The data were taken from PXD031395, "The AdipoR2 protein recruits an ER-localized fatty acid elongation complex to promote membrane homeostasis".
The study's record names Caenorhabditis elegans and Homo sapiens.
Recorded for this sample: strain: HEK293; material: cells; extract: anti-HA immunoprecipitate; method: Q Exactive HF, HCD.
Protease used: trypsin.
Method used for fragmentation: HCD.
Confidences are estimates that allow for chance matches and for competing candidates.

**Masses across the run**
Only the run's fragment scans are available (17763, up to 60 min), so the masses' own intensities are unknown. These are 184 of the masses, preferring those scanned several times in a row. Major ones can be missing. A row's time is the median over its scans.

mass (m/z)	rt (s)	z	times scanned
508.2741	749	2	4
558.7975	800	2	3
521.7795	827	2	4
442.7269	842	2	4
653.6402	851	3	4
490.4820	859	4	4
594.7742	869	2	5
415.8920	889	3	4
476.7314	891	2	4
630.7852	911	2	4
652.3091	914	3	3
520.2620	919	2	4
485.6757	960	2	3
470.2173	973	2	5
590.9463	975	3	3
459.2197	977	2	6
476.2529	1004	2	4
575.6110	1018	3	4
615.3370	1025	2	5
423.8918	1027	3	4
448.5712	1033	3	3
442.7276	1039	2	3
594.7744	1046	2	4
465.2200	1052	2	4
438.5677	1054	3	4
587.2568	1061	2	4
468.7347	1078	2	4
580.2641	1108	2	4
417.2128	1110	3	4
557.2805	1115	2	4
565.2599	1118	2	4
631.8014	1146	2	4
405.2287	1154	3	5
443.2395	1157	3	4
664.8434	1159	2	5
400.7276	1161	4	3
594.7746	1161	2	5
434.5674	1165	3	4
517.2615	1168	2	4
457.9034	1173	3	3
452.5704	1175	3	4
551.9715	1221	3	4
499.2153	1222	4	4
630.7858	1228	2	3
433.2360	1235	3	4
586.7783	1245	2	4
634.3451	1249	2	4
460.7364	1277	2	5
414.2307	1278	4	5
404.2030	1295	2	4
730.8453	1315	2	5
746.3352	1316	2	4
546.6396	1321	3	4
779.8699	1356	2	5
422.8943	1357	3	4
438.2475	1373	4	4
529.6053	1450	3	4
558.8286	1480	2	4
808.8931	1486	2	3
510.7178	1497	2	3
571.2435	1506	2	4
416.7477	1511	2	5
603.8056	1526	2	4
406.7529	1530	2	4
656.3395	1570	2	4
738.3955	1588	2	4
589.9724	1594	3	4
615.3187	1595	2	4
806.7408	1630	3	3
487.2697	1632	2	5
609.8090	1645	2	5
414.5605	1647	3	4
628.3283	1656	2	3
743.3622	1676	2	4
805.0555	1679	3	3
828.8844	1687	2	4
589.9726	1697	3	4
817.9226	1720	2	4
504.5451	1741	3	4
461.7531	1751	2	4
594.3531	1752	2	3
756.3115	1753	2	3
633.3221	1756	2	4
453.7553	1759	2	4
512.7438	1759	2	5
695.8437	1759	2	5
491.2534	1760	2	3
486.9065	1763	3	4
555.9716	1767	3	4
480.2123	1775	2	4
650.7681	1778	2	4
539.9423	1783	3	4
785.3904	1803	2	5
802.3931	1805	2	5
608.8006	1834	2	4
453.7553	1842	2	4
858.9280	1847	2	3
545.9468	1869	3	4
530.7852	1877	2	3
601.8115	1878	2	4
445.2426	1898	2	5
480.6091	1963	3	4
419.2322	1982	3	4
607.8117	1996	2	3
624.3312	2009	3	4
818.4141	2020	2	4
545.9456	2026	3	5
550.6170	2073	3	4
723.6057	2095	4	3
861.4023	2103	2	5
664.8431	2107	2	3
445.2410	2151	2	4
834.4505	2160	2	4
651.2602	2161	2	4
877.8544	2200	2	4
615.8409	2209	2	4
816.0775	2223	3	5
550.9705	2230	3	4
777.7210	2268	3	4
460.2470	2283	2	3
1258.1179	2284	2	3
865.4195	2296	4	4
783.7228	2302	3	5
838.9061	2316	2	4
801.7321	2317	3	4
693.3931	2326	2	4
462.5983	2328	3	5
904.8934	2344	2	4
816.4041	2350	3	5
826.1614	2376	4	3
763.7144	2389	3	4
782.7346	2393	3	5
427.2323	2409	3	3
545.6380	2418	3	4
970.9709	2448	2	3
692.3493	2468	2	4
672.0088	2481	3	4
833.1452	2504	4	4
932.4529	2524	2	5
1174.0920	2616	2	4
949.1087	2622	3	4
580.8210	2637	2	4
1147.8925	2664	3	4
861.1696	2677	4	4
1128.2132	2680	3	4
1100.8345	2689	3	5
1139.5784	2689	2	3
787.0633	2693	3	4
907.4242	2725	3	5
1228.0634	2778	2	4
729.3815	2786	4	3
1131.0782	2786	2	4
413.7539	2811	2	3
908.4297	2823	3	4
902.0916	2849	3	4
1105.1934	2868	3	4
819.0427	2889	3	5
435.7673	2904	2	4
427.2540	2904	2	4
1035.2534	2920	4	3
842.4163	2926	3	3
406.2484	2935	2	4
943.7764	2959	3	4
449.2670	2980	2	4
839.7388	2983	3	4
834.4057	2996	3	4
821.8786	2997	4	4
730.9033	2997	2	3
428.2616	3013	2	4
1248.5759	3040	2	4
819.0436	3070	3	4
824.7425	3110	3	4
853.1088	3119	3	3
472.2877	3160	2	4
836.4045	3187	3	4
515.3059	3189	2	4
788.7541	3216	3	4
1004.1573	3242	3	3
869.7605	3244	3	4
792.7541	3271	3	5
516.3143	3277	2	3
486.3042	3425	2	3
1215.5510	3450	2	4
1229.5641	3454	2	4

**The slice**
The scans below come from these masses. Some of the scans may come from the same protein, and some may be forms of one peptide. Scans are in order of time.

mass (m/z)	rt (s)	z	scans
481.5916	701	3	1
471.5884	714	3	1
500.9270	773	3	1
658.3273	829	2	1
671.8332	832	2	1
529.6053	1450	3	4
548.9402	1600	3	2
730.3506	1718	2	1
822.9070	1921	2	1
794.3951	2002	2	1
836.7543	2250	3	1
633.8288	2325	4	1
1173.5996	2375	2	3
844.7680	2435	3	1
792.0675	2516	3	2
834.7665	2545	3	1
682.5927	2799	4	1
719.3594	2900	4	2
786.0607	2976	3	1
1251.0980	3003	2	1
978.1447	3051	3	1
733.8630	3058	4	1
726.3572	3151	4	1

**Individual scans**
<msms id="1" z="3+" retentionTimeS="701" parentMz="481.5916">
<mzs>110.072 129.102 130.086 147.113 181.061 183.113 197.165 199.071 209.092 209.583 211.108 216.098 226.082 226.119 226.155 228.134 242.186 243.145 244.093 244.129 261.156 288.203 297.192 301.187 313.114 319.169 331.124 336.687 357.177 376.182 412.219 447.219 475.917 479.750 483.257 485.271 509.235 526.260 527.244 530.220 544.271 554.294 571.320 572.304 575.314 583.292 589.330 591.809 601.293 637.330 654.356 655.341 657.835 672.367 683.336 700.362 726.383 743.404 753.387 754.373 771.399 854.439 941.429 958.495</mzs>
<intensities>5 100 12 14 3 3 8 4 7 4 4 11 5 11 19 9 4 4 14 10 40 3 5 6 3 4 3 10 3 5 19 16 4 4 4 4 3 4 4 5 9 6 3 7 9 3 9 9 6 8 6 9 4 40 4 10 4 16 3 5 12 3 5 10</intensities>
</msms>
Peaks accounted for: 147.11 is y1 +K, 261.16 is y2 +N, 376.18 is y3 +D, 447.22 is y4 +A, 575.31 is y5 +K, 672.37 is y6 +P, 336.69 is y6²⁺, 743.40 is y7 +A, 958.50 is y9 +SQ, 479.75 is y9²⁺, 544.27 is y10²⁺ +E, 601.29 is y11²⁺ +N, 657.84 is y12²⁺ +L, 242.19 is b2 +KL, 485.27 is b4 +NE, 572.30 is b5 +S, 700.36 is b6 +Q, 771.40 is b7 +A, 591.81 is b11²⁺, 129.10 is y1-H2O, 130.09 is y1-NH3, 243.15 is y2-H2O, 244.13 is y2-NH3, 654.36 is y6-H2O, 655.34 is y6-NH3, 726.38 is y7-NH3, 854.44 is y8-NH3, 554.29 is b5-H2O, 683.34 is b6-NH3, 753.39 is b7-H2O, 754.37 is b7-NH3, 583.29 is b11-NH3²⁺, 475.92 is p-NH3³⁺, 216.10 is internal SQ, 226.08 is internal NE-H2O, 226.16 is internal PK, 228.13 is internal LN, 244.09 is internal NE, 297.19 is internal APK, 313.11 is internal NES-H2O, 331.12 is internal NES, 357.18 is internal LNE, 412.22 is internal PKAD, 526.26 is internal PKADN
Putative peptide: KLNESQAPKADNK (99%)

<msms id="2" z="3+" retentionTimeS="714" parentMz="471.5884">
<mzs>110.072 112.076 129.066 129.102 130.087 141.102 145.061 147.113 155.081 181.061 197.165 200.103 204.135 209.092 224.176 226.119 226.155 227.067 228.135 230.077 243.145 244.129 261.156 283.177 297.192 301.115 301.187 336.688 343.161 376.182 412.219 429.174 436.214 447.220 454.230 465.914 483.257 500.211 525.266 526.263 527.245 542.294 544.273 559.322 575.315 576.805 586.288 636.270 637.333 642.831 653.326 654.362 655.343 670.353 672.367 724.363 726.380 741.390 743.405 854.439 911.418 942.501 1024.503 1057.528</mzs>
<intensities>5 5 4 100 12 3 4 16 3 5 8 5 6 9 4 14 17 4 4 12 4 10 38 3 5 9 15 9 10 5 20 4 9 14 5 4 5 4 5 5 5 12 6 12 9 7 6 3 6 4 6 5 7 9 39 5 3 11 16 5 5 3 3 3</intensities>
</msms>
Peaks accounted for: 147.11 is y1 +K, 261.16 is y2 +N, 376.18 is y3 +D, 447.22 is y4 +A, 575.32 is y5 +K, 672.37 is y6 +P, 336.69 is y6²⁺, 743.41 is y7 +A, 942.50 is y9 +AQ, 1057.53 is y10 +D, 586.29 is y11²⁺ +N, 642.83 is y12²⁺ +L, 542.29 is b5, 670.35 is b6 +Q, 741.39 is b7 +A, 576.81 is b11²⁺, 129.10 is y1-H2O, 130.09 is y1-NH3, 243.15 is y2-H2O, 244.13 is y2-NH3, 654.36 is y6-H2O, 655.34 is y6-NH3, 726.38 is y7-NH3, 854.44 is y8-NH3, 224.18 is b2-H2O, 454.23 is b4-NH3, 525.27 is b5-NH3, 653.33 is b6-NH3, 724.36 is b7-NH3, 465.91 is p-NH3³⁺, 200.10 is internal AQ, 226.16 is internal PK, 228.14 is internal LN, 230.08 is internal ND, 297.19 is internal APK, 301.12 is internal NDA, 343.16 is internal LND, 412.22 is internal PKAD, 429.17 is internal NDAQ, 526.26 is internal PKADN
Putative peptide: KLNDAQAPKADNK (99%)

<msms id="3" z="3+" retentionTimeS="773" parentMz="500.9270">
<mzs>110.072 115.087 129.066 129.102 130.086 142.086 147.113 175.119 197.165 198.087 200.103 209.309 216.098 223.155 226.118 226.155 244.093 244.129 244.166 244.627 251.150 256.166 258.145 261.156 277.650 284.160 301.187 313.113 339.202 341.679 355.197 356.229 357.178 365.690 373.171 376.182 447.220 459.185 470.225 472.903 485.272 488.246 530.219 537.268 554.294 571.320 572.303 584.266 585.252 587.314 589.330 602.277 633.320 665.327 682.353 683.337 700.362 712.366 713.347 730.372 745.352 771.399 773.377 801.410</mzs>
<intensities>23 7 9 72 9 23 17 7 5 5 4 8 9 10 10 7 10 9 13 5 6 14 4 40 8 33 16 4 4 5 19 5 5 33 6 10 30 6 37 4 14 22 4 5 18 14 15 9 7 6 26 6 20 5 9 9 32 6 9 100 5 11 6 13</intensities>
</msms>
Against scan 1, the neutral mass is about 58.01 Da heavier. Shared peaks include that scan's b4, b5, b6, b7, y1, y2, y3 and y4. Moved by the same mass, divided by the ion's charge: scan 1's y5 to 633.32, y6 to 730.37, y6²⁺ to 365.69, y7 to 801.41.
Peaks accounted for: 147.11 is y1 +K, 261.16 is y2 +N, 376.18 is y3 +D, 447.22 is y4 +A, 633.32 is y5 +K(cm), 730.37 is y6 +P, 365.69 is y6²⁺, 801.41 is y7 +A, 356.23 is b3 +KLN, 485.27 is b4 +E, 572.30 is b5 +S, 700.36 is b6 +Q, 771.40 is b7 +A, 129.10 is y1-H2O, 130.09 is y1-NH3, 244.13 is y2-NH3, 712.37 is y6-H2O, 713.35 is y6-NH3, 357.18 is y6-NH3²⁺, 339.20 is b3-NH3, 554.29 is b5-H2O, 277.65 is b5-H2O²⁺, 682.35 is b6-H2O, 683.34 is b6-NH3, 341.68 is b6-H2O²⁺, 198.09 is internal SQ-H2O, 200.10 is internal QA, 216.10 is internal SQ, 244.09 is internal NE, 256.17 is internal PK(cm)-CO, 258.15 is internal K(cm)A, 284.16 is internal PK(cm), 355.20 is internal APK(cm), 373.17 is internal K(cm)AD, 459.19 is internal NESQ, 470.23 is internal PK(cm)AD, 584.27 is internal PK(cm)ADN
Putative peptide: KLNESQAPK(cm)ADNK (75%); or something unlisted (25%)

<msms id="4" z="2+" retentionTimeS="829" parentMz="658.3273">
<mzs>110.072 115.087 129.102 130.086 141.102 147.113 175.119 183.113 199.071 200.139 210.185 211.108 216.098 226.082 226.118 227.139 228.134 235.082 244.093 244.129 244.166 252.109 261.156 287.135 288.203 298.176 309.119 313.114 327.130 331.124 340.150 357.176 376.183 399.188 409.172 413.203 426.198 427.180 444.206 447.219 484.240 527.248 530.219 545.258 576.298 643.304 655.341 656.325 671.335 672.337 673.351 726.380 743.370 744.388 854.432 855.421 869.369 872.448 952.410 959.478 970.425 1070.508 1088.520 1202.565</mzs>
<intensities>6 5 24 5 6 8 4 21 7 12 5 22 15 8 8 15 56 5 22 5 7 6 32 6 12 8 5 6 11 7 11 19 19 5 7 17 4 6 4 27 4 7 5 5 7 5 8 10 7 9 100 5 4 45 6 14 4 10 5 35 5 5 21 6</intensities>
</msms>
Peaks accounted for: -
Putative peptide: unknown

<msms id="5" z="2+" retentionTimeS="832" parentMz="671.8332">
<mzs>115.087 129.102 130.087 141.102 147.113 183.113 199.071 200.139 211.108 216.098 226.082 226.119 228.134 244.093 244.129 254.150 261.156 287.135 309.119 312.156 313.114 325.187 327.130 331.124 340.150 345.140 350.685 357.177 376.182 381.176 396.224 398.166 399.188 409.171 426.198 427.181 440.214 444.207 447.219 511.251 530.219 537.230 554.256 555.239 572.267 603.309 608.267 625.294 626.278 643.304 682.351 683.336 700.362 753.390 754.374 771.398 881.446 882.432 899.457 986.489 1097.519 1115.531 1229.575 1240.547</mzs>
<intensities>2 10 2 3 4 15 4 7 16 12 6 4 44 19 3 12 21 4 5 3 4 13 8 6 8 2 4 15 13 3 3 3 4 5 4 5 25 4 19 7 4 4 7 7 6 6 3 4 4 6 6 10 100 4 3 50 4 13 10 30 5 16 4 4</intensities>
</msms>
Relative to scan 1, this peptide measures about 100.10 Da lighter. Recurring here: that scan's y1, y2, y3 and y4.
Peaks accounted for: 147.11 is y1 +K, 261.16 is y2 +N, 376.18 is y3 +D, 447.22 is y4 +A, 603.31 is y5 +K(fo), 700.36 is y6 +P, 350.69 is y6²⁺, 771.40 is y7 +A, 899.46 is y8 +Q, 986.49 is y9 +S, 1115.53 is y10 +E, 1229.58 is y11 +N, 228.13 is b2 +LN, 357.18 is b3 +E, 444.21 is b4 +S, 572.27 is b5 +Q, 643.30 is b6 +A, 129.10 is y1-H2O, 130.09 is y1-NH3, 244.13 is y2-NH3, 682.35 is y6-H2O, 683.34 is y6-NH3, 753.39 is y7-H2O, 754.37 is y7-NH3, 881.45 is y8-H2O, 882.43 is y8-NH3, 1097.52 is y10-H2O, 211.11 is b2-NH3, 340.15 is b3-NH3, 426.20 is b4-H2O, 427.18 is b4-NH3, 554.26 is b5-H2O, 555.24 is b5-NH3, 625.29 is b6-H2O, 626.28 is b6-NH3, 440.21 is b8-NH3²⁺, 200.14 is a2, 216.10 is internal SQ, 226.08 is internal NE-H2O, 244.09 is internal NE, 254.15 is internal PK(fo), 287.14 is internal SQA, 313.11 is internal NES-H2O, 325.19 is internal APK(fo), 327.13 is internal ESQ-H2O, 331.12 is internal NES, 345.14 is internal ESQ, 396.22 is internal APK(fo)A
Putative peptide: LNESQAPK(fo)ADNK (90%)

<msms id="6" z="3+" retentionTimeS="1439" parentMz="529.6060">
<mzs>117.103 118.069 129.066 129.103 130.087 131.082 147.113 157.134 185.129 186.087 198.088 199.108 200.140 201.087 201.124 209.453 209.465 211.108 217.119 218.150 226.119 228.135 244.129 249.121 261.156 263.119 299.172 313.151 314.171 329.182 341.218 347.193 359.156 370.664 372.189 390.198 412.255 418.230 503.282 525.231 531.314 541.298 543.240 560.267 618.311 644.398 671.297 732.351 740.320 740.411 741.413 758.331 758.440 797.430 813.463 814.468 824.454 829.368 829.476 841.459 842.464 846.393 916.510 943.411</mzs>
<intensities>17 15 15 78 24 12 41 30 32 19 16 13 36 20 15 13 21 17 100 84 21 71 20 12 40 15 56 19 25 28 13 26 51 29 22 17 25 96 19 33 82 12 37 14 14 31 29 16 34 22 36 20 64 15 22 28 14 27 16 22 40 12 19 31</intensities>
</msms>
Peaks accounted for: 147.11 is y1 +K, 218.15 is y2 +A, 347.19 is y3 +E, 418.23 is y4 +A, 531.31 is y5 +L, 644.40 is y6 +L, 758.44 is y7 +N, 829.48 is y8 +A, 916.51 is y9 +S, 244.13 is b2 +KD, 359.16 is b3 +D, 543.24 is b5 +PS, 671.30 is b6 +Q, 758.33 is b7 +S, 829.37 is b8 +A, 943.41 is b9 +N, 129.10 is y1-H2O, 130.09 is y1-NH3, 200.14 is y2-H2O, 201.12 is y2-NH3, 329.18 is y3-H2O, 741.41 is y7-NH3, 226.12 is b2-H2O, 525.23 is b5-H2O, 263.12 is b5-H2O²⁺, 740.32 is b7-H2O, 370.66 is b7-H2O²⁺, 157.13 is internal LA-CO, 185.13 is internal LA, 186.09 is internal AN, 201.09 is internal AE, 228.14 is internal NL, 299.17 is internal ANL, 313.15 is internal PSQ, 314.17 is internal LAE, 341.22 is internal NLL, 412.26 is internal ANLL
Putative peptide: KDDPSQSANLLAEAK (99%)

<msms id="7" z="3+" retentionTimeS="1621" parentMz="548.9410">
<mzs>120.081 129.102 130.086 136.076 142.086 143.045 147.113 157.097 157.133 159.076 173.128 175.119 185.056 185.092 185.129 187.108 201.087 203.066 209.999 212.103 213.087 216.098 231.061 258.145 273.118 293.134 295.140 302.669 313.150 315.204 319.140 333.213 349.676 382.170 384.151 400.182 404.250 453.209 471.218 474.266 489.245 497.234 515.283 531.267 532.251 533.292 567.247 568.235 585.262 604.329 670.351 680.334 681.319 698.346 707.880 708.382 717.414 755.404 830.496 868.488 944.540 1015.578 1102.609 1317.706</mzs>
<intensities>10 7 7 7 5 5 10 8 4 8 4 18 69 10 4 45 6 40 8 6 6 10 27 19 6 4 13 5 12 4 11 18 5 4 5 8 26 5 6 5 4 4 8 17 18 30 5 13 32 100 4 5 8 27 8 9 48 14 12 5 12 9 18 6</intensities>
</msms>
Peaks accounted for: 147.11 is y1 +K, 333.21 is y2 +K(cm), 404.25 is y3 +A, 533.29 is y4 +E, 604.33 is y5 +A, 302.67 is y5²⁺, 717.41 is y6 +L, 830.50 is y7 +L, 944.54 is y8 +N, 1015.58 is y9 +A, 1102.61 is y10 +S, 1317.71 is y12 +SQ, 707.88 is y13²⁺ +P, 231.06 is b2 +DD, 129.10 is y1-H2O, 130.09 is y1-NH3, 315.20 is y2-H2O, 515.28 is y4-H2O, 258.15 is y4-H2O²⁺, 203.07 is a2, 157.10 is internal PS-CO, 157.13 is internal LA-CO, 159.08 is internal SA, 185.09 is internal PS, 185.13 is internal LA, 201.09 is internal AE, 213.09 is internal DP, 216.10 is internal SQ, 273.12 is internal SAN, 295.14 is internal PSQ-H2O, 313.15 is internal PSQ, 400.18 is internal PSQS, 471.22 is internal PSQSA, 585.26 is internal PSQSAN, 708.38 is y13²⁺ isotope
Putative peptide: DDPSQSANLLAEAK(cm)K (75%); or something unlisted (25%)

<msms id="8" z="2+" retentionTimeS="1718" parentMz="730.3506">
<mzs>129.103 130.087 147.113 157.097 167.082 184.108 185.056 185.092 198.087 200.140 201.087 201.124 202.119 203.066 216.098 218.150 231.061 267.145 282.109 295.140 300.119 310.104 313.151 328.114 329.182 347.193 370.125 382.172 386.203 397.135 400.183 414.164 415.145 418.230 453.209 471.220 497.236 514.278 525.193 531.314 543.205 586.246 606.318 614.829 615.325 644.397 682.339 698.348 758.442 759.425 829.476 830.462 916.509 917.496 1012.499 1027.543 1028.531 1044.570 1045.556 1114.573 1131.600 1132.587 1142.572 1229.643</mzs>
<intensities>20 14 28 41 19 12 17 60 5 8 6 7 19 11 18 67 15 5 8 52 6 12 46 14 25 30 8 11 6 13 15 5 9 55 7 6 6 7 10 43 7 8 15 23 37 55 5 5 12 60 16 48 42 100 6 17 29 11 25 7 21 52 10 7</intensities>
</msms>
Compared with scan 6, the neutral mass is about 127.11 Da lighter. Recurring here: scan 6's y1, y2, y3, y4, y5 and y6.
Peaks accounted for: 147.11 is y1 +K, 218.15 is y2 +A, 347.19 is y3 +E, 418.23 is y4 +A, 531.31 is y5 +L, 644.40 is y6 +L, 759.43 is y7 +N(deam), 830.46 is y8 +A, 917.50 is y9 +S, 1045.56 is y10 +Q, 1132.59 is y11 +S, 1229.64 is y12 +P, 615.33 is y12²⁺, 231.06 is b2 +DD, 328.11 is b3 +P, 415.15 is b4 +S, 543.21 is b5 +Q, 129.10 is y1-H2O, 130.09 is y1-NH3, 200.14 is y2-H2O, 201.12 is y2-NH3, 329.18 is y3-H2O, 1027.54 is y10-H2O, 1028.53 is y10-NH3, 1114.57 is y11-H2O, 606.32 is y12-H2O²⁺, 310.10 is b3-H2O, 397.14 is b4-H2O, 525.19 is b5-H2O, 203.07 is a2, 300.12 is a3, 157.10 is internal PS-CO, 167.08 is internal PS-H2O, 185.09 is internal PS, 198.09 is internal SQ-H2O, 201.09 is internal AE, 216.10 is internal SQ, 295.14 is internal PSQ-H2O, 313.15 is internal PSQ, 400.18 is internal PSQS, 471.22 is internal PSQSA, 586.25 is internal PSQSAN(deam)
Putative peptide: DDPSQSAN(deam)LLAEAK (95%)

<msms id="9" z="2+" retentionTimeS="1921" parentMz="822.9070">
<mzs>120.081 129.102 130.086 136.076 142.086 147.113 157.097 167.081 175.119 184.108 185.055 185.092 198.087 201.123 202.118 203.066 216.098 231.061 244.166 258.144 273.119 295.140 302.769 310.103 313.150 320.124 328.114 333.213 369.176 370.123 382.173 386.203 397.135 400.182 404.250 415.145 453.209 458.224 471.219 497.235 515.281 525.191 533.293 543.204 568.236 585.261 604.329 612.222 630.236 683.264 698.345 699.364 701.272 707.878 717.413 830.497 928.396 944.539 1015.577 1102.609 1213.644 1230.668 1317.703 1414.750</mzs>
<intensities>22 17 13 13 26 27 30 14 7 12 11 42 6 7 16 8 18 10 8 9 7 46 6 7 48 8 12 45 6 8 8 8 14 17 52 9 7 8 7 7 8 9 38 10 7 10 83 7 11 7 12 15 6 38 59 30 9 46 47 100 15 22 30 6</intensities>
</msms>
Compared with scan 8, the neutral mass is about 185.11 Da heavier. The peaks in common include scan 8's b2, b3, b4, b5 and y1. Moved by the same mass: scan 8's y7 to 944.54 (y8 here), y8 to 1015.58 (y9 here), y9 to 1102.61 (y10 here), y10 to 1230.67 (y11 here), y11 to 1317.70 (y12 here).
Peaks accounted for: 147.11 is y1 +K, 333.21 is y2 +K(cm), 404.25 is y3 +A, 533.29 is y4 +E, 604.33 is y5 +A, 717.41 is y6 +L, 830.50 is y7 +L, 944.54 is y8 +N, 1015.58 is y9 +A, 1102.61 is y10 +S, 1230.67 is y11 +Q, 1317.70 is y12 +S, 1414.75 is y13 +P, 707.88 is y13²⁺, 231.06 is b2 +DD, 328.11 is b3 +P, 415.15 is b4 +S, 543.20 is b5 +Q, 630.24 is b6 +S, 701.27 is b7 +A, 928.40 is b9 +NL, 129.10 is y1-H2O, 130.09 is y1-NH3, 515.28 is y4-H2O, 1213.64 is y11-NH3, 699.36 is y13-NH3²⁺, 310.10 is b3-H2O, 397.14 is b4-H2O, 525.19 is b5-H2O, 612.22 is b6-H2O, 683.26 is b7-H2O, 203.07 is a2, 157.10 is internal PS-CO, 167.08 is internal PS-H2O, 185.09 is internal PS, 198.09 is internal SQ-H2O, 216.10 is internal SQ, 258.14 is internal AK(cm), 273.12 is internal SAN, 295.14 is internal PSQ-H2O, 313.15 is internal PSQ, 386.20 is internal SANL, 400.18 is internal PSQS, 458.22 is internal AEAK(cm), 471.22 is internal PSQSA, 585.26 is internal PSQSAN
Putative peptide: DDPSQSANLLAEAK(cm)K (75%); or something unlisted (25%)

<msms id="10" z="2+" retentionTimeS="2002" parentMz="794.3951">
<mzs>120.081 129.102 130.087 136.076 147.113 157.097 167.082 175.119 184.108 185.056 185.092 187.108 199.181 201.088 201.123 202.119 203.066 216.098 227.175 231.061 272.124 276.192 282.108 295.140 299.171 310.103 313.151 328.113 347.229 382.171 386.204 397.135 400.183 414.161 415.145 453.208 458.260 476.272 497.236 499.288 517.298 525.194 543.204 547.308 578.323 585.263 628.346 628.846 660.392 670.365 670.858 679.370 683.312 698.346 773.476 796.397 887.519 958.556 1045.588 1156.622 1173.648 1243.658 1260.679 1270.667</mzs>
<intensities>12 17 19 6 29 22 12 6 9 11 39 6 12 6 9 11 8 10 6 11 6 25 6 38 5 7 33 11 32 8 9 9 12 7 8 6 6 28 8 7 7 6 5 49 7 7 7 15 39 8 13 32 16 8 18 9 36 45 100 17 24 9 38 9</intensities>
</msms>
Peaks accounted for: -
Putative peptide: unassigned

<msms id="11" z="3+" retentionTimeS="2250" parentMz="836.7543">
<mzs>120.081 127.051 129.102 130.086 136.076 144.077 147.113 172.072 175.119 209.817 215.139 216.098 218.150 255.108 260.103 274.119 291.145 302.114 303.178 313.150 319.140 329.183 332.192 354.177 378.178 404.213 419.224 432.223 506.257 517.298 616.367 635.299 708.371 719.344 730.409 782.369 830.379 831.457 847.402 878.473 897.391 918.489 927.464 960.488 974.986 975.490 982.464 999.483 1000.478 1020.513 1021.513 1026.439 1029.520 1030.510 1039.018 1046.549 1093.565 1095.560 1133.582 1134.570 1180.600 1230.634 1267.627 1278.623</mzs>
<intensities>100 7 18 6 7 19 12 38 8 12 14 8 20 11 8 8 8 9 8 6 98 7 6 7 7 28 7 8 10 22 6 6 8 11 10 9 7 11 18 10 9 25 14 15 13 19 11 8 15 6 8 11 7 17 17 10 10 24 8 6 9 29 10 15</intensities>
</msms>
Peaks accounted for: -
Putative peptide: unknown

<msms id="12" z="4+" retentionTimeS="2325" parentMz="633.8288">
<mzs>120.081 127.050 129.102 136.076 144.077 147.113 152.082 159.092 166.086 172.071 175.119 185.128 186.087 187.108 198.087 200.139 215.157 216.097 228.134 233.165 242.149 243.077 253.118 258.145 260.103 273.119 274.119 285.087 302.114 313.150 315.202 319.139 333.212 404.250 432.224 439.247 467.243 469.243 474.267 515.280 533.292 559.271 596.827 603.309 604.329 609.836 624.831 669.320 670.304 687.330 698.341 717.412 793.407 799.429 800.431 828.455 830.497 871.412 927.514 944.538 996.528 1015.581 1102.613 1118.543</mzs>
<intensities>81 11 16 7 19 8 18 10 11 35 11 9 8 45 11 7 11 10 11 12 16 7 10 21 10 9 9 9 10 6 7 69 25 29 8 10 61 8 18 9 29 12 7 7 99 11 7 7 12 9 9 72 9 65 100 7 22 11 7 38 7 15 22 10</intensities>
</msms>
Peaks accounted for: 147.11 is y1 +K, 333.21 is y2 +K(cm), 404.25 is y3 +A, 533.29 is y4 +E, 604.33 is y5 +A, 717.41 is y6 +L, 830.50 is y7 +L, 944.54 is y8 +N, 1015.58 is y9 +A, 1102.61 is y10 +S, 172.07 is b2 +NG, 319.14 is b3 +F, 432.22 is b4 +I, 1118.54 is b10, 129.10 is y1-H2O, 315.20 is y2-H2O, 515.28 is y4-H2O, 258.15 is y4-H2O²⁺, 927.51 is y8-NH3, 302.11 is b3-NH3, 144.08 is a2, 185.13 is internal LA, 186.09 is internal AN, 198.09 is internal QS-H2O, 200.14 is internal NL-CO, 216.10 is internal QS, 228.13 is internal NL, 242.15 is internal IQ, 273.12 is internal SAN, 313.15 is internal PSQ, 120.08 is F immonium
Putative peptide: NGFIQSLKDDPSQSANLLAEAK(cm)K (75%); or something unlisted (25%)

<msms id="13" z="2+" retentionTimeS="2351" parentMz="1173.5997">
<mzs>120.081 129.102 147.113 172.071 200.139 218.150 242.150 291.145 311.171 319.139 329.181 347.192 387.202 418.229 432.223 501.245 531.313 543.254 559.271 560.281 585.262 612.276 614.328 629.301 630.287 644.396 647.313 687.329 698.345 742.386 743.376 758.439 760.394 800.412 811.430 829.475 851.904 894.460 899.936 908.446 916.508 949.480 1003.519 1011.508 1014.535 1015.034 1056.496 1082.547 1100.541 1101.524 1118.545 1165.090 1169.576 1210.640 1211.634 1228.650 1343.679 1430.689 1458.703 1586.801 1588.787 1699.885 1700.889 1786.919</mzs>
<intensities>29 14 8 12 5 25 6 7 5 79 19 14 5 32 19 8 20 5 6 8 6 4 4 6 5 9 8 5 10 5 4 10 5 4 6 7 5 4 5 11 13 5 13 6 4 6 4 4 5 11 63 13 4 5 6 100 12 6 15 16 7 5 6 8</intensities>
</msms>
Compared with scan 6, the neutral mass is about 759.39 Da heavier. Shared peaks include that scan's y2, y3, y4, y5, y6, y7, y8 and y9. Shifted by that mass: scan 6's b2 to 1003.52 (b9 here), b3 to 1118.55 (b10 here), b6 to 1430.69 (b13 here).
Peaks accounted for: 147.11 is y1 +K, 218.15 is y2 +A, 347.19 is y3 +E, 418.23 is y4 +A, 531.31 is y5 +L, 644.40 is y6 +L, 758.44 is y7 +N, 829.48 is y8 +A, 916.51 is y9 +S, 1228.65 is y12 +PSQ, 1343.68 is y13 +D, 1458.70 is y14 +D, 1586.80 is y15 +K, 1699.89 is y16 +L, 1786.92 is y17 +S, 1014.54 is y19²⁺ +IQ, 172.07 is b2 +NG, 319.14 is b3 +F, 432.22 is b4 +I, 560.28 is b5 +Q, 647.31 is b6 +S, 760.39 is b7 +L, 1003.52 is b9 +KD, 1118.55 is b10 +D, 1430.69 is b13 +PSQ, 851.90 is b16²⁺ +SAN, 908.45 is b17²⁺ +L, 1100.54 is b21²⁺, 129.10 is y1-H2O, 200.14 is y2-H2O, 329.18 is y3-H2O, 1210.64 is y12-H2O, 1211.63 is y12-NH3, 949.48 is y18-NH3²⁺, 543.25 is b5-NH3, 629.30 is b6-H2O, 630.29 is b6-NH3, 742.39 is b7-H2O, 743.38 is b7-NH3, 1101.52 is b10-NH3, 899.94 is b17-NH3²⁺, 291.15 is a3, 1165.09 is p-NH3²⁺, 242.15 is internal IQ, 585.26 is internal PSQSAN, 120.08 is F immonium, 1015.03 is y19²⁺ isotope, 1700.89 is y16 isotope
Putative peptide: NGFIQSLKDDPSQSANLLAEAK (99%)

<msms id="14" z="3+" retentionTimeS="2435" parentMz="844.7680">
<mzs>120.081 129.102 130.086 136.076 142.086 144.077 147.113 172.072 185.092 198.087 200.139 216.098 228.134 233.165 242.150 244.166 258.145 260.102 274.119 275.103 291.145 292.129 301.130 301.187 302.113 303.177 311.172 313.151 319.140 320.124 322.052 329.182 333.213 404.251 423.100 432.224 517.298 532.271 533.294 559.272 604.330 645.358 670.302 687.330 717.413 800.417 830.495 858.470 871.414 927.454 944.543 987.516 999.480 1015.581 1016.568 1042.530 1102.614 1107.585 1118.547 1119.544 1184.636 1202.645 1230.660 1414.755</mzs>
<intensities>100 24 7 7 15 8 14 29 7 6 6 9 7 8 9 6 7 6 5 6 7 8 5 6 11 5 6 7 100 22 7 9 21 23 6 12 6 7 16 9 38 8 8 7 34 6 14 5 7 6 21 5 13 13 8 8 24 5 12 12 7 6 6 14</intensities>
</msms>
Relative to scan 13, this peptide measures about 186.10 Da heavier. Shared peaks include scan 13's b2, b3, b4, b10 and y1. Moved by the same mass: scan 13's y2 to 404.25 (y3 here), y3 to 533.29 (y4 here), y4 to 604.33 (y5 here), y5 to 717.41 (y6 here), y6 to 830.50 (y7 here).
Peaks accounted for: 147.11 is y1 +K, 333.21 is y2 +K(cm), 404.25 is y3 +A, 533.29 is y4 +E, 604.33 is y5 +A, 717.41 is y6 +L, 830.50 is y7 +L, 944.54 is y8 +N, 1015.58 is y9 +A, 1102.61 is y10 +S, 1230.66 is y11 +Q, 1414.76 is y13 +PS, 1107.59 is y20²⁺, 172.07 is b2 +NG, 319.14 is b3 +F, 432.22 is b4 +I, 1118.55 is b10, 129.10 is y1-H2O, 130.09 is y1-NH3, 258.15 is y4-H2O²⁺, 1042.53 is y19-NH3²⁺, 301.13 is b3-H2O, 302.11 is b3-NH3, 144.08 is a2, 291.15 is a3, 185.09 is internal PS, 198.09 is internal QS-H2O, 200.14 is internal NL-CO, 216.10 is internal QS, 228.13 is internal NL, 242.15 is internal IQ, 311.17 is internal IQS-H2O, 313.15 is internal PSQ, 329.18 is internal IQS, 120.08 is F immonium, 1119.54 is b10 isotope
Putative peptide: NGFIQSLKDDPSQSANLLAEAK(cm)K (75%); or something unlisted (25%)

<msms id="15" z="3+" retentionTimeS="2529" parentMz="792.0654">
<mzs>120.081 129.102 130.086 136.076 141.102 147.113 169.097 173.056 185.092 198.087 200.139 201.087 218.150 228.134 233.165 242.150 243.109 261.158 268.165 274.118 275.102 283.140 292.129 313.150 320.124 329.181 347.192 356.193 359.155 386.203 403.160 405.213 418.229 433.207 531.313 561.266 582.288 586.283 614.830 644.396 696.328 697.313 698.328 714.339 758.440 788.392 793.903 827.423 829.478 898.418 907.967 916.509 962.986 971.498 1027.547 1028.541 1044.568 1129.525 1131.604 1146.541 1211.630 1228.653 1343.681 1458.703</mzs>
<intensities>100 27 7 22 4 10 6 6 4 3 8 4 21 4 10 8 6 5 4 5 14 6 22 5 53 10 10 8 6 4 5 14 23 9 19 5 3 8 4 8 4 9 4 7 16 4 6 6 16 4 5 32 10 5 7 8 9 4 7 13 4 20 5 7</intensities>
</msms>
Relative to scan 13, the neutral mass is about 27.99 Da heavier. The peaks in common include scan 13's y4, y5, y6, y7, y8, y9, y12 and y13. Moved by the same mass: scan 13's b7 to 788.39, b10 to 1146.54.
Peaks accounted for: 147.11 is y1 +K, 218.15 is y2 +A, 347.19 is y3 +E, 418.23 is y4 +A, 531.31 is y5 +L, 644.40 is y6 +L, 758.44 is y7 +N, 829.48 is y8 +A, 916.51 is y9 +S, 1044.57 is y10 +Q, 1131.60 is y11 +S, 1228.65 is y12 +P, 614.83 is y12²⁺, 1343.68 is y13 +D, 793.90 is y15²⁺ +KD, 907.97 is y17²⁺ +S(fo)L, 788.39 is b7, 1146.54 is b10 +KDD, 129.10 is y1-H2O, 130.09 is y1-NH3, 200.14 is y2-H2O, 329.18 is y3-H2O, 1027.55 is y10-NH3, 1211.63 is y12-NH3, 962.99 is y18-H2O²⁺, 1129.53 is b10-NH3, 185.09 is internal PS, 201.09 is internal AE, 228.13 is internal NL, 233.17 is internal FI-CO, 242.15 is internal IQ, 261.16 is internal FI, 313.15 is internal PSQ, 359.16 is internal KDD, 386.20 is internal SANL, 120.08 is F immonium
Putative peptide: NGFIQS(fo)LKDDPSQSANLLAEAK (70%); or (fo)-NGFIQSLKDDPSQSANLLAEAK (15%); or something unlisted (15%)
Positional isomers that this scan does not fully resolve.

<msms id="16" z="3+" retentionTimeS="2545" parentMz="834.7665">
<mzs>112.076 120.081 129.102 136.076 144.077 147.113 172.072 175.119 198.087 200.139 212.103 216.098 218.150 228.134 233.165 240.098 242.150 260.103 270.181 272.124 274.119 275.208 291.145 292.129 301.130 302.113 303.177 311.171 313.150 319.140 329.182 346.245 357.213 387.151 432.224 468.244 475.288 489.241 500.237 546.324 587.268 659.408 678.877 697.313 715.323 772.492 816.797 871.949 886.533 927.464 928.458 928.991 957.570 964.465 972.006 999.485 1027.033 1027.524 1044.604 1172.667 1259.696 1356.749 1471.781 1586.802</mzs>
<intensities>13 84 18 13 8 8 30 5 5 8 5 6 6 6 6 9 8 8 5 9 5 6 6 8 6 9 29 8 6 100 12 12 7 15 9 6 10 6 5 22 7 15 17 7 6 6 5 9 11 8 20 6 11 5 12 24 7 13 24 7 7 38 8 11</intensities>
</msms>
Compared with scan 13, this peptide measures about 156.09 Da heavier. Recurring here: that scan's b2, b3, b4 and y1.
Peaks accounted for: 147.11 is y1 +K, 275.21 is y2 +K, 346.25 is y3 +A, 475.29 is y4 +E, 546.32 is y5 +A, 659.41 is y6 +L, 772.49 is y7 +L, 886.53 is y8 +N, 957.57 is y9 +A, 1044.60 is y10 +S, 1172.67 is y11 +Q, 1259.70 is y12 +S, 1356.75 is y13 +P, 678.88 is y13²⁺, 1471.78 is y14 +D, 1586.80 is y15 +D, 871.95 is y16²⁺ +K(fo), 972.01 is y18²⁺ +SL, 172.07 is b2 +NG, 319.14 is b3 +F, 432.22 is b4 +I, 129.10 is y1-H2O, 1027.03 is y19-H2O²⁺, 1027.52 is y19-NH3²⁺, 301.13 is b3-H2O, 302.11 is b3-NH3, 144.08 is a2, 291.15 is a3, 198.09 is internal QS-H2O, 200.14 is internal AK, 216.10 is internal QS, 228.13 is internal NL, 242.15 is internal IQ, 270.18 is internal LK(fo), 272.12 is internal K(fo)D, 311.17 is internal IQS-H2O, 313.15 is internal PSQ, 329.18 is internal IQS, 357.21 is internal SLK(fo), 387.15 is internal K(fo)DD, 500.24 is internal LK(fo)DD, 120.08 is F immonium
Putative peptide: NGFIQSLK(fo)DDPSQSANLLAEAKK (90%)

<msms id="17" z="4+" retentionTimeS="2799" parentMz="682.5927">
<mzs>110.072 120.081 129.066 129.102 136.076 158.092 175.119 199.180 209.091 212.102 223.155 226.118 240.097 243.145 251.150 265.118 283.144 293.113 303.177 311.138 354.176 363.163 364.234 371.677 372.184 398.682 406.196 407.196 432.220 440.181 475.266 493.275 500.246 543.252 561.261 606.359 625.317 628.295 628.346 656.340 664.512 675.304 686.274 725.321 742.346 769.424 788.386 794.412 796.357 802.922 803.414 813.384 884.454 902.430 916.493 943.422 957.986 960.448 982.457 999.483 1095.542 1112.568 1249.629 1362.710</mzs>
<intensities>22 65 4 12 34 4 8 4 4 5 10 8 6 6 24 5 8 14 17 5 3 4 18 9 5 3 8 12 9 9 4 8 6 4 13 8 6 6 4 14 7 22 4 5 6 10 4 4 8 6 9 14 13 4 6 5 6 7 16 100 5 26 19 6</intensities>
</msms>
Peaks accounted for: 175.12 is y1 +R, 303.18 is y2 +Q, 432.22 is y3 +E, 561.26 is y4 +E, 675.30 is y5 +N, 788.39 is y6 +L, 902.43 is y7 +N, 999.48 is y8 +P, 1112.57 is y9 +L, 1249.63 is y10 +H, 625.32 is y10²⁺, 1362.71 is y11 +L, 802.92 is y13²⁺ +EI, 884.45 is y14²⁺ +Y, 957.99 is y15²⁺ +F, 243.15 is b2 +NK, 372.18 is b3 +E, 500.25 is b4 +Q, 742.35 is b6 +QN, 371.68 is b6²⁺, 813.38 is b7 +A, 407.20 is b7²⁺, 960.45 is b8 +F, 158.09 is y1-NH3, 543.25 is y4-H2O, 982.46 is y8-NH3, 1095.54 is y9-NH3, 794.41 is y13-NH3²⁺, 226.12 is b2-NH3, 354.18 is b3-H2O, 725.32 is b6-NH3, 363.16 is b6-NH3²⁺, 796.36 is b7-NH3, 398.68 is b7-NH3²⁺, 943.42 is b8-NH3, 212.10 is internal PN, 223.16 is internal LH-CO, 251.15 is internal LH, 265.12 is internal YE-CO, 283.14 is internal FY-CO, 293.11 is internal YE, 311.14 is internal FY, 364.23 is internal ILH, 406.20 is internal YEI, 440.18 is internal FYE, 493.28 is internal EILH, 110.07 is H immonium, 120.08 is F immonium, 136.08 is Y immonium
Putative peptide: NKEQQNAFYEILHLPNLNEEQR (99%)

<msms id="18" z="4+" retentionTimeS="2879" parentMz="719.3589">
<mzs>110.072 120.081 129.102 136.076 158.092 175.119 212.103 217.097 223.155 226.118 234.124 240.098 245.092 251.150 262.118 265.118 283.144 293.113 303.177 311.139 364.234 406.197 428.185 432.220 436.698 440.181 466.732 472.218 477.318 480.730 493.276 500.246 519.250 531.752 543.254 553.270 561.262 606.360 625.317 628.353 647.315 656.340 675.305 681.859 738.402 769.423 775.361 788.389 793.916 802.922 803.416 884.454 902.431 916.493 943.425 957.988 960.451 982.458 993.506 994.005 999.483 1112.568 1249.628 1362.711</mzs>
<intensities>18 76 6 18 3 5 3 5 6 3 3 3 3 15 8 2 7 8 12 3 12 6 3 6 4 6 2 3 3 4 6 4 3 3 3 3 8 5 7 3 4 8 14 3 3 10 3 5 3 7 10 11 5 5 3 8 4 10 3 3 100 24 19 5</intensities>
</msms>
Compared with scan 17, the neutral mass is about 147.06 Da heavier. The peaks in common include that scan's y8, y9, y10, y10²⁺, y11, y13²⁺, y14²⁺ and y15²⁺. Shifted by that mass, divided by the ion's charge: that scan's b4 to 647.32 (b5 here), b7 to 960.45 (b8 here), b7²⁺ to 480.73 (b8²⁺ here).
Peaks accounted for: 175.12 is y1 +R, 303.18 is y2 +Q, 432.22 is y3 +E, 561.26 is y4 +E, 675.31 is y5 +N, 788.39 is y6 +L, 902.43 is y7 +N, 999.48 is y8 +P, 500.25 is y8²⁺, 1112.57 is y9 +L, 1249.63 is y10 +H, 625.32 is y10²⁺, 1362.71 is y11 +L, 681.86 is y11²⁺, 738.40 is y12²⁺ +I, 802.92 is y13²⁺ +E, 884.45 is y14²⁺ +Y, 957.99 is y15²⁺ +F, 993.51 is y16²⁺ +A, 262.12 is b2 +FN, 647.32 is b5 +KEQ, 960.45 is b8 +QNA, 480.73 is b8²⁺, 158.09 is y1-NH3, 543.25 is y4-H2O, 982.46 is y8-NH3, 793.92 is y13-H2O²⁺, 245.09 is b2-NH3, 436.70 is b7-NH3²⁺, 943.43 is b8-NH3, 472.22 is b8-NH3²⁺, 234.12 is a2, 212.10 is internal PN, 223.16 is internal LH-CO, 251.15 is internal LH, 265.12 is internal YE-CO, 283.14 is internal FY-CO, 293.11 is internal YE, 311.14 is internal FY, 364.23 is internal ILH, 406.20 is internal YEI, 440.18 is internal FYE, 477.32 is internal ILHL, 493.28 is internal EILH, 110.07 is H immonium, 120.08 is F immonium, 136.08 is Y immonium, 994.01 is y16²⁺ isotope
Putative peptide: FNKEQQNAFYEILHLPNLNEEQR (99%)

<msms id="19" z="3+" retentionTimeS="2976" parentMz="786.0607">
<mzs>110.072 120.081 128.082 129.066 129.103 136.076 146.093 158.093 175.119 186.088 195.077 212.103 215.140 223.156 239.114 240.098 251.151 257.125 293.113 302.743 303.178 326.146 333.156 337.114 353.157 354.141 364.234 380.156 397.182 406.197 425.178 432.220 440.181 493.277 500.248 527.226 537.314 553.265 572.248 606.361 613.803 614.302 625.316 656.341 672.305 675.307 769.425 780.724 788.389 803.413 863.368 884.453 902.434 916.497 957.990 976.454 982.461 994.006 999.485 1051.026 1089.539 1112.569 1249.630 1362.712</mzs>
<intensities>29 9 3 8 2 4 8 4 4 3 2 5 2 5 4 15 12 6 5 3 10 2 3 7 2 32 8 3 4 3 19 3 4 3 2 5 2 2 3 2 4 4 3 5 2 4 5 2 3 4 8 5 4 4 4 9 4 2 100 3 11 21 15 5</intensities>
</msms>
Against scan 17, this peptide measures about 371.18 Da lighter. Recurring here: scan 17's y7, y8, y9, y10, y10²⁺, y11, y14²⁺ and y15²⁺.
Peaks accounted for: 175.12 is y1 +R, 303.18 is y2 +Q, 432.22 is y3 +E, 675.31 is y5 +NE, 788.39 is y6 +L, 902.43 is y7 +N, 999.49 is y8 +P, 500.25 is y8²⁺, 1112.57 is y9 +L, 1249.63 is y10 +H, 625.32 is y10²⁺, 1362.71 is y11 +L, 884.45 is y14²⁺ +YEI, 957.99 is y15²⁺ +F, 257.13 is b2 +QQ, 158.09 is y1-NH3, 982.46 is y8-NH3, 239.11 is b2-H2O, 240.10 is b2-NH3, 353.16 is b3-H2O, 354.14 is b3-NH3, 425.18 is b4-NH3, 572.25 is b5-NH3, 863.37 is b7-H2O, 976.45 is b8-H2O, 1089.54 is b9-H2O, 613.80 is b10-H2O²⁺, 186.09 is internal NA, 212.10 is internal PN, 223.16 is internal LH-CO, 251.15 is internal LH, 293.11 is internal YE, 333.16 is internal NAF, 364.23 is internal ILH, 406.20 is internal YEI, 440.18 is internal FYE, 493.28 is internal EILH, 553.27 is internal FYEI, 110.07 is H immonium, 120.08 is F immonium, 136.08 is Y immonium, 614.30 is b10-H2O²⁺ isotope
Putative peptide: QQNAFYEILHLPNLNEEQR (99%)

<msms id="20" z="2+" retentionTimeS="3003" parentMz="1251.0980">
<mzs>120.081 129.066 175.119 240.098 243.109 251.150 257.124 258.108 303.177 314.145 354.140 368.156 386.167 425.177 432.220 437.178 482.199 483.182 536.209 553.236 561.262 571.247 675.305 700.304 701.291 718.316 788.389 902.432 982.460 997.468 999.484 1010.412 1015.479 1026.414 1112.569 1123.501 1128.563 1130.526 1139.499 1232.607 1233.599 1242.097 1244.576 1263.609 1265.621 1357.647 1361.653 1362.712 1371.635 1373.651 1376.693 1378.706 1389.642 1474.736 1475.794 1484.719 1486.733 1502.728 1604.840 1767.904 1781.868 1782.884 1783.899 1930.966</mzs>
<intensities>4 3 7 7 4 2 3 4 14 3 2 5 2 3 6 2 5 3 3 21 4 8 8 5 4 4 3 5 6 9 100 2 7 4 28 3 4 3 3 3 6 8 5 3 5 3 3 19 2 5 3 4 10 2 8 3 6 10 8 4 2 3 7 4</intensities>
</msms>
Peaks accounted for: -
Putative peptide: unidentified

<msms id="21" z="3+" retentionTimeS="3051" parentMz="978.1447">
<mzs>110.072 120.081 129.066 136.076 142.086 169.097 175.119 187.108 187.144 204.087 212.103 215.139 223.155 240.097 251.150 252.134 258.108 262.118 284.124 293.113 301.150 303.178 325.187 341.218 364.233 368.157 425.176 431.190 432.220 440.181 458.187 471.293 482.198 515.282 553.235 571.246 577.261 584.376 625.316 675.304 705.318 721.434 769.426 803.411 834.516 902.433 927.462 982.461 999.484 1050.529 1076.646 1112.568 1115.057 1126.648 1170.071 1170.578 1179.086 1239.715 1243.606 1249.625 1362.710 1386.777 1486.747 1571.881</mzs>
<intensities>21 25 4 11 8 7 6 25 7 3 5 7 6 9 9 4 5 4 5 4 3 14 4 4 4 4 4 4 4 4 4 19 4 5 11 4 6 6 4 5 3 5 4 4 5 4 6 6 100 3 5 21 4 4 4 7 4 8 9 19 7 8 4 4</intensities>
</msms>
Compared with scan 18, the neutral mass is about 58.01 Da heavier. The peaks in common include that scan's y3, y5, y7, y8, y9, y10, y10²⁺ and y11. Moved by the same mass: scan 18's b5 to 705.32.
Peaks accounted for: 175.12 is y1 +R, 303.18 is y2 +Q, 432.22 is y3 +E, 675.30 is y5 +NE, 902.43 is y7 +NL, 999.48 is y8 +P, 1112.57 is y9 +L, 1249.63 is y10 +H, 625.32 is y10²⁺, 1362.71 is y11 +L, 1050.53 is y17²⁺, 262.12 is b2 +FN, 577.26 is b4 +K(cm)E, 705.32 is b5 +Q, 982.46 is y8-NH3, 1170.07 is y19-NH3²⁺, 431.19 is b3-NH3, 212.10 is internal PN, 223.16 is internal LH-CO, 240.10 is internal EQ-H2O, 251.15 is internal LH, 258.11 is internal EQ, 293.11 is internal YE, 301.15 is internal NK(cm), 325.19 is internal LPN, 364.23 is internal ILH, 440.18 is internal FYE, 110.07 is H immonium, 120.08 is F immonium, 136.08 is Y immonium, 1170.58 is y19-NH3²⁺ isotope
Putative peptide: FNK(cm)EQQNAFYEILHLPNLNEEQR (75%); or something unlisted (25%)

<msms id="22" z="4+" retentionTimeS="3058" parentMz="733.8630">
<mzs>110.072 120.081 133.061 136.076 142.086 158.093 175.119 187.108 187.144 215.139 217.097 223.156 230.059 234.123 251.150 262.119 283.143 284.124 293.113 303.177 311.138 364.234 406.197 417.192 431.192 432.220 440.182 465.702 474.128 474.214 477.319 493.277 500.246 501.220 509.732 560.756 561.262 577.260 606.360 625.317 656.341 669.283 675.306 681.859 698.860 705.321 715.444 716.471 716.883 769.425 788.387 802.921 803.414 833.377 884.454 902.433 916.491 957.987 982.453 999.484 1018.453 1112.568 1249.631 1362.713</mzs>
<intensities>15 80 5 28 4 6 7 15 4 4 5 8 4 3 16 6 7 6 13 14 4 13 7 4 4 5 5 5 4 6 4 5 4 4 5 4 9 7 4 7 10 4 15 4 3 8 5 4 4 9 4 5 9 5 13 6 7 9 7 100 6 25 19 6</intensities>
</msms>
Relative to scan 18, this peptide measures about 58.02 Da heavier. Recurring here: that scan's y9, y10, y10²⁺, y11, y11²⁺, y13²⁺, y14²⁺ and y15²⁺. Moved by the same mass, divided by the ion's charge: that scan's b5 to 705.32, b8 to 1018.45, b8²⁺ to 509.73.
Peaks accounted for: 175.12 is y1 +R, 303.18 is y2 +Q, 432.22 is y3 +E, 561.26 is y4 +E, 675.31 is y5 +N, 788.39 is y6 +L, 902.43 is y7 +N, 999.48 is y8 +P, 500.25 is y8²⁺, 1112.57 is y9 +L, 1249.63 is y10 +H, 625.32 is y10²⁺, 1362.71 is y11 +L, 681.86 is y11²⁺, 802.92 is y13²⁺ +EI, 884.45 is y14²⁺ +Y, 957.99 is y15²⁺ +F, 262.12 is b2 +FN, 577.26 is b4 +K(cm)E, 705.32 is b5 +Q, 833.38 is b6 +Q, 417.19 is b6²⁺, 474.21 is b7²⁺ +N, 1018.45 is b8 +A, 509.73 is b8²⁺, 158.09 is y1-NH3, 982.45 is y8-NH3, 431.19 is b3-NH3, 465.70 is b7-NH3²⁺, 501.22 is b8-NH3²⁺, 234.12 is a2, 223.16 is internal LH-CO, 251.15 is internal LH, 283.14 is internal FY-CO, 293.11 is internal YE, 311.14 is internal FY, 364.23 is internal ILH, 406.20 is internal YEI, 440.18 is internal FYE, 477.32 is internal ILHL, 493.28 is internal EILH, 110.07 is H immonium, 120.08 is F immonium, 136.08 is Y immonium
Putative peptide: FNK(cm)EQQNAFYEILHLPNLNEEQR (75%); or something unlisted (25%)

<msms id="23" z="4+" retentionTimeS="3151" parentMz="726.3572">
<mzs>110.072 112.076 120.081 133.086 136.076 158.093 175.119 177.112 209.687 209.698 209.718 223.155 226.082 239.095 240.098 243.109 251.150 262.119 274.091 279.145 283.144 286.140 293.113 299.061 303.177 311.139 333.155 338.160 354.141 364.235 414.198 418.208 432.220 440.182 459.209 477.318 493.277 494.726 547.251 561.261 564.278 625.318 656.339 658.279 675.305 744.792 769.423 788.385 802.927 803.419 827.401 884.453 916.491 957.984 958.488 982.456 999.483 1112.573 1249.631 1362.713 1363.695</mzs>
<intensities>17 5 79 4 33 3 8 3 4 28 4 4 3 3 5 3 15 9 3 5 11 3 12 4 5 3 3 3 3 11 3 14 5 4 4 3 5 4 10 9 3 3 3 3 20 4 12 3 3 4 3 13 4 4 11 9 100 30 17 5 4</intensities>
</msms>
Against scan 18, this peptide measures about 27.99 Da heavier. The peaks in common include that scan's y8, y9, y10, y10²⁺, y11, y13²⁺, y14²⁺ and y15²⁺. Shifted by that mass, divided by the ion's charge: scan 18's b5 to 675.31, b8²⁺ to 494.73.
Peaks accounted for: 175.12 is y1 +R, 303.18 is y2 +Q, 432.22 is y3 +E, 561.26 is y4 +E, 788.39 is y6 +LN, 999.48 is y8 +PN, 1112.57 is y9 +L, 1249.63 is y10 +H, 625.32 is y10²⁺, 1362.71 is y11 +L, 802.93 is y13²⁺ +EI, 884.45 is y14²⁺ +Y, 957.98 is y15²⁺ +F, 262.12 is b2 +FN, 418.21 is b3 +K(fo), 547.25 is b4 +E, 675.31 is b5 +Q, 338.16 is b5²⁺, 459.21 is b7²⁺ +QN, 494.73 is b8²⁺ +A, 827.40 is b13²⁺, 158.09 is y1-NH3, 982.46 is y8-NH3, 658.28 is b5-NH3, 223.16 is internal LH-CO, 243.11 is internal QN, 251.15 is internal LH, 283.14 is internal FY-CO, 286.14 is internal K(fo)E, 293.11 is internal YE, 311.14 is internal FY, 333.16 is internal NAF, 364.24 is internal ILH, 414.20 is internal K(fo)EQ, 440.18 is internal FYE, 477.32 is internal ILHL, 493.28 is internal EILH, 110.07 is H immonium, 120.08 is F immonium, 136.08 is Y immonium
Putative peptide: FNK(fo)EQQNAFYEILHLPNLNEEQR (90%)

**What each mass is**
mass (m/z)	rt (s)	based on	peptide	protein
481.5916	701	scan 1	KLNESQAPKADNK	spa of Staphylococcus aureus, a contaminant
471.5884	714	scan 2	KLNDAQAPKADNK	spa of Staphylococcus aureus, a contaminant
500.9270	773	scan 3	KLNESQAPK(cm)ADNK (uncertain)	spa of Staphylococcus aureus, a contaminant, if the peptide is right
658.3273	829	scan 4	not assigned	-
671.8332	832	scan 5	LNESQAPK(fo)ADNK	spa of Staphylococcus aureus, a contaminant
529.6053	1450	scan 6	KDDPSQSANLLAEAK	spa of Staphylococcus aureus, a contaminant
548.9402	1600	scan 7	DDPSQSANLLAEAK(cm)K (uncertain)	spa of Staphylococcus aureus, a contaminant, if the peptide is right
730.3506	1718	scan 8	DDPSQSAN(deam)LLAEAK	spa of Staphylococcus aureus, a contaminant
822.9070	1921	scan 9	DDPSQSANLLAEAK(cm)K (uncertain)	spa of Staphylococcus aureus, a contaminant, if the peptide is right
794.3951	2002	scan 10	not assigned	-
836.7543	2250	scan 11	not assigned	-
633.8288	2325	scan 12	NGFIQSLKDDPSQSANLLAEAK(cm)K (uncertain)	spa of Staphylococcus aureus, a contaminant, if the peptide is right
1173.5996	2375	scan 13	NGFIQSLKDDPSQSANLLAEAK	spa of Staphylococcus aureus, a contaminant
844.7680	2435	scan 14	NGFIQSLKDDPSQSANLLAEAK(cm)K (uncertain)	spa of Staphylococcus aureus, a contaminant, if the peptide is right
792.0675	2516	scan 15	NGFIQS(fo)LKDDPSQSANLLAEAK (site uncertain)	spa of Staphylococcus aureus, a contaminant
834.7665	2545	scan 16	NGFIQSLK(fo)DDPSQSANLLAEAKK	spa of Staphylococcus aureus, a contaminant
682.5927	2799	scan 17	NKEQQNAFYEILHLPNLNEEQR	spa of Staphylococcus aureus, a contaminant
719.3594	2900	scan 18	FNKEQQNAFYEILHLPNLNEEQR	spa of Staphylococcus aureus, a contaminant
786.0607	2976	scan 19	QQNAFYEILHLPNLNEEQR	spa of Staphylococcus aureus, a contaminant
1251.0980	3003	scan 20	not assigned	-
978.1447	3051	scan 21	FNK(cm)EQQNAFYEILHLPNLNEEQR (uncertain)	spa of Staphylococcus aureus, a contaminant, if the peptide is right
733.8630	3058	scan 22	FNK(cm)EQQNAFYEILHLPNLNEEQR (uncertain)	spa of Staphylococcus aureus, a contaminant, if the peptide is right
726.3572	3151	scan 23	FNK(fo)EQQNAFYEILHLPNLNEEQR	spa of Staphylococcus aureus, a contaminant

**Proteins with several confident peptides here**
- Scans 1, 2, 5, 6, 8, 13, 15, 16, 17, 18, 19 and 23: 10 peptides of Immunoglobulin G-binding protein A (spa, P38507, Staphylococcus aureus), a common contaminant. These scans cover residues 181-238 and 261-273 of its 508 residues. Scans 3, 7, 9, 12, 14, 21 and 22 may belong here too.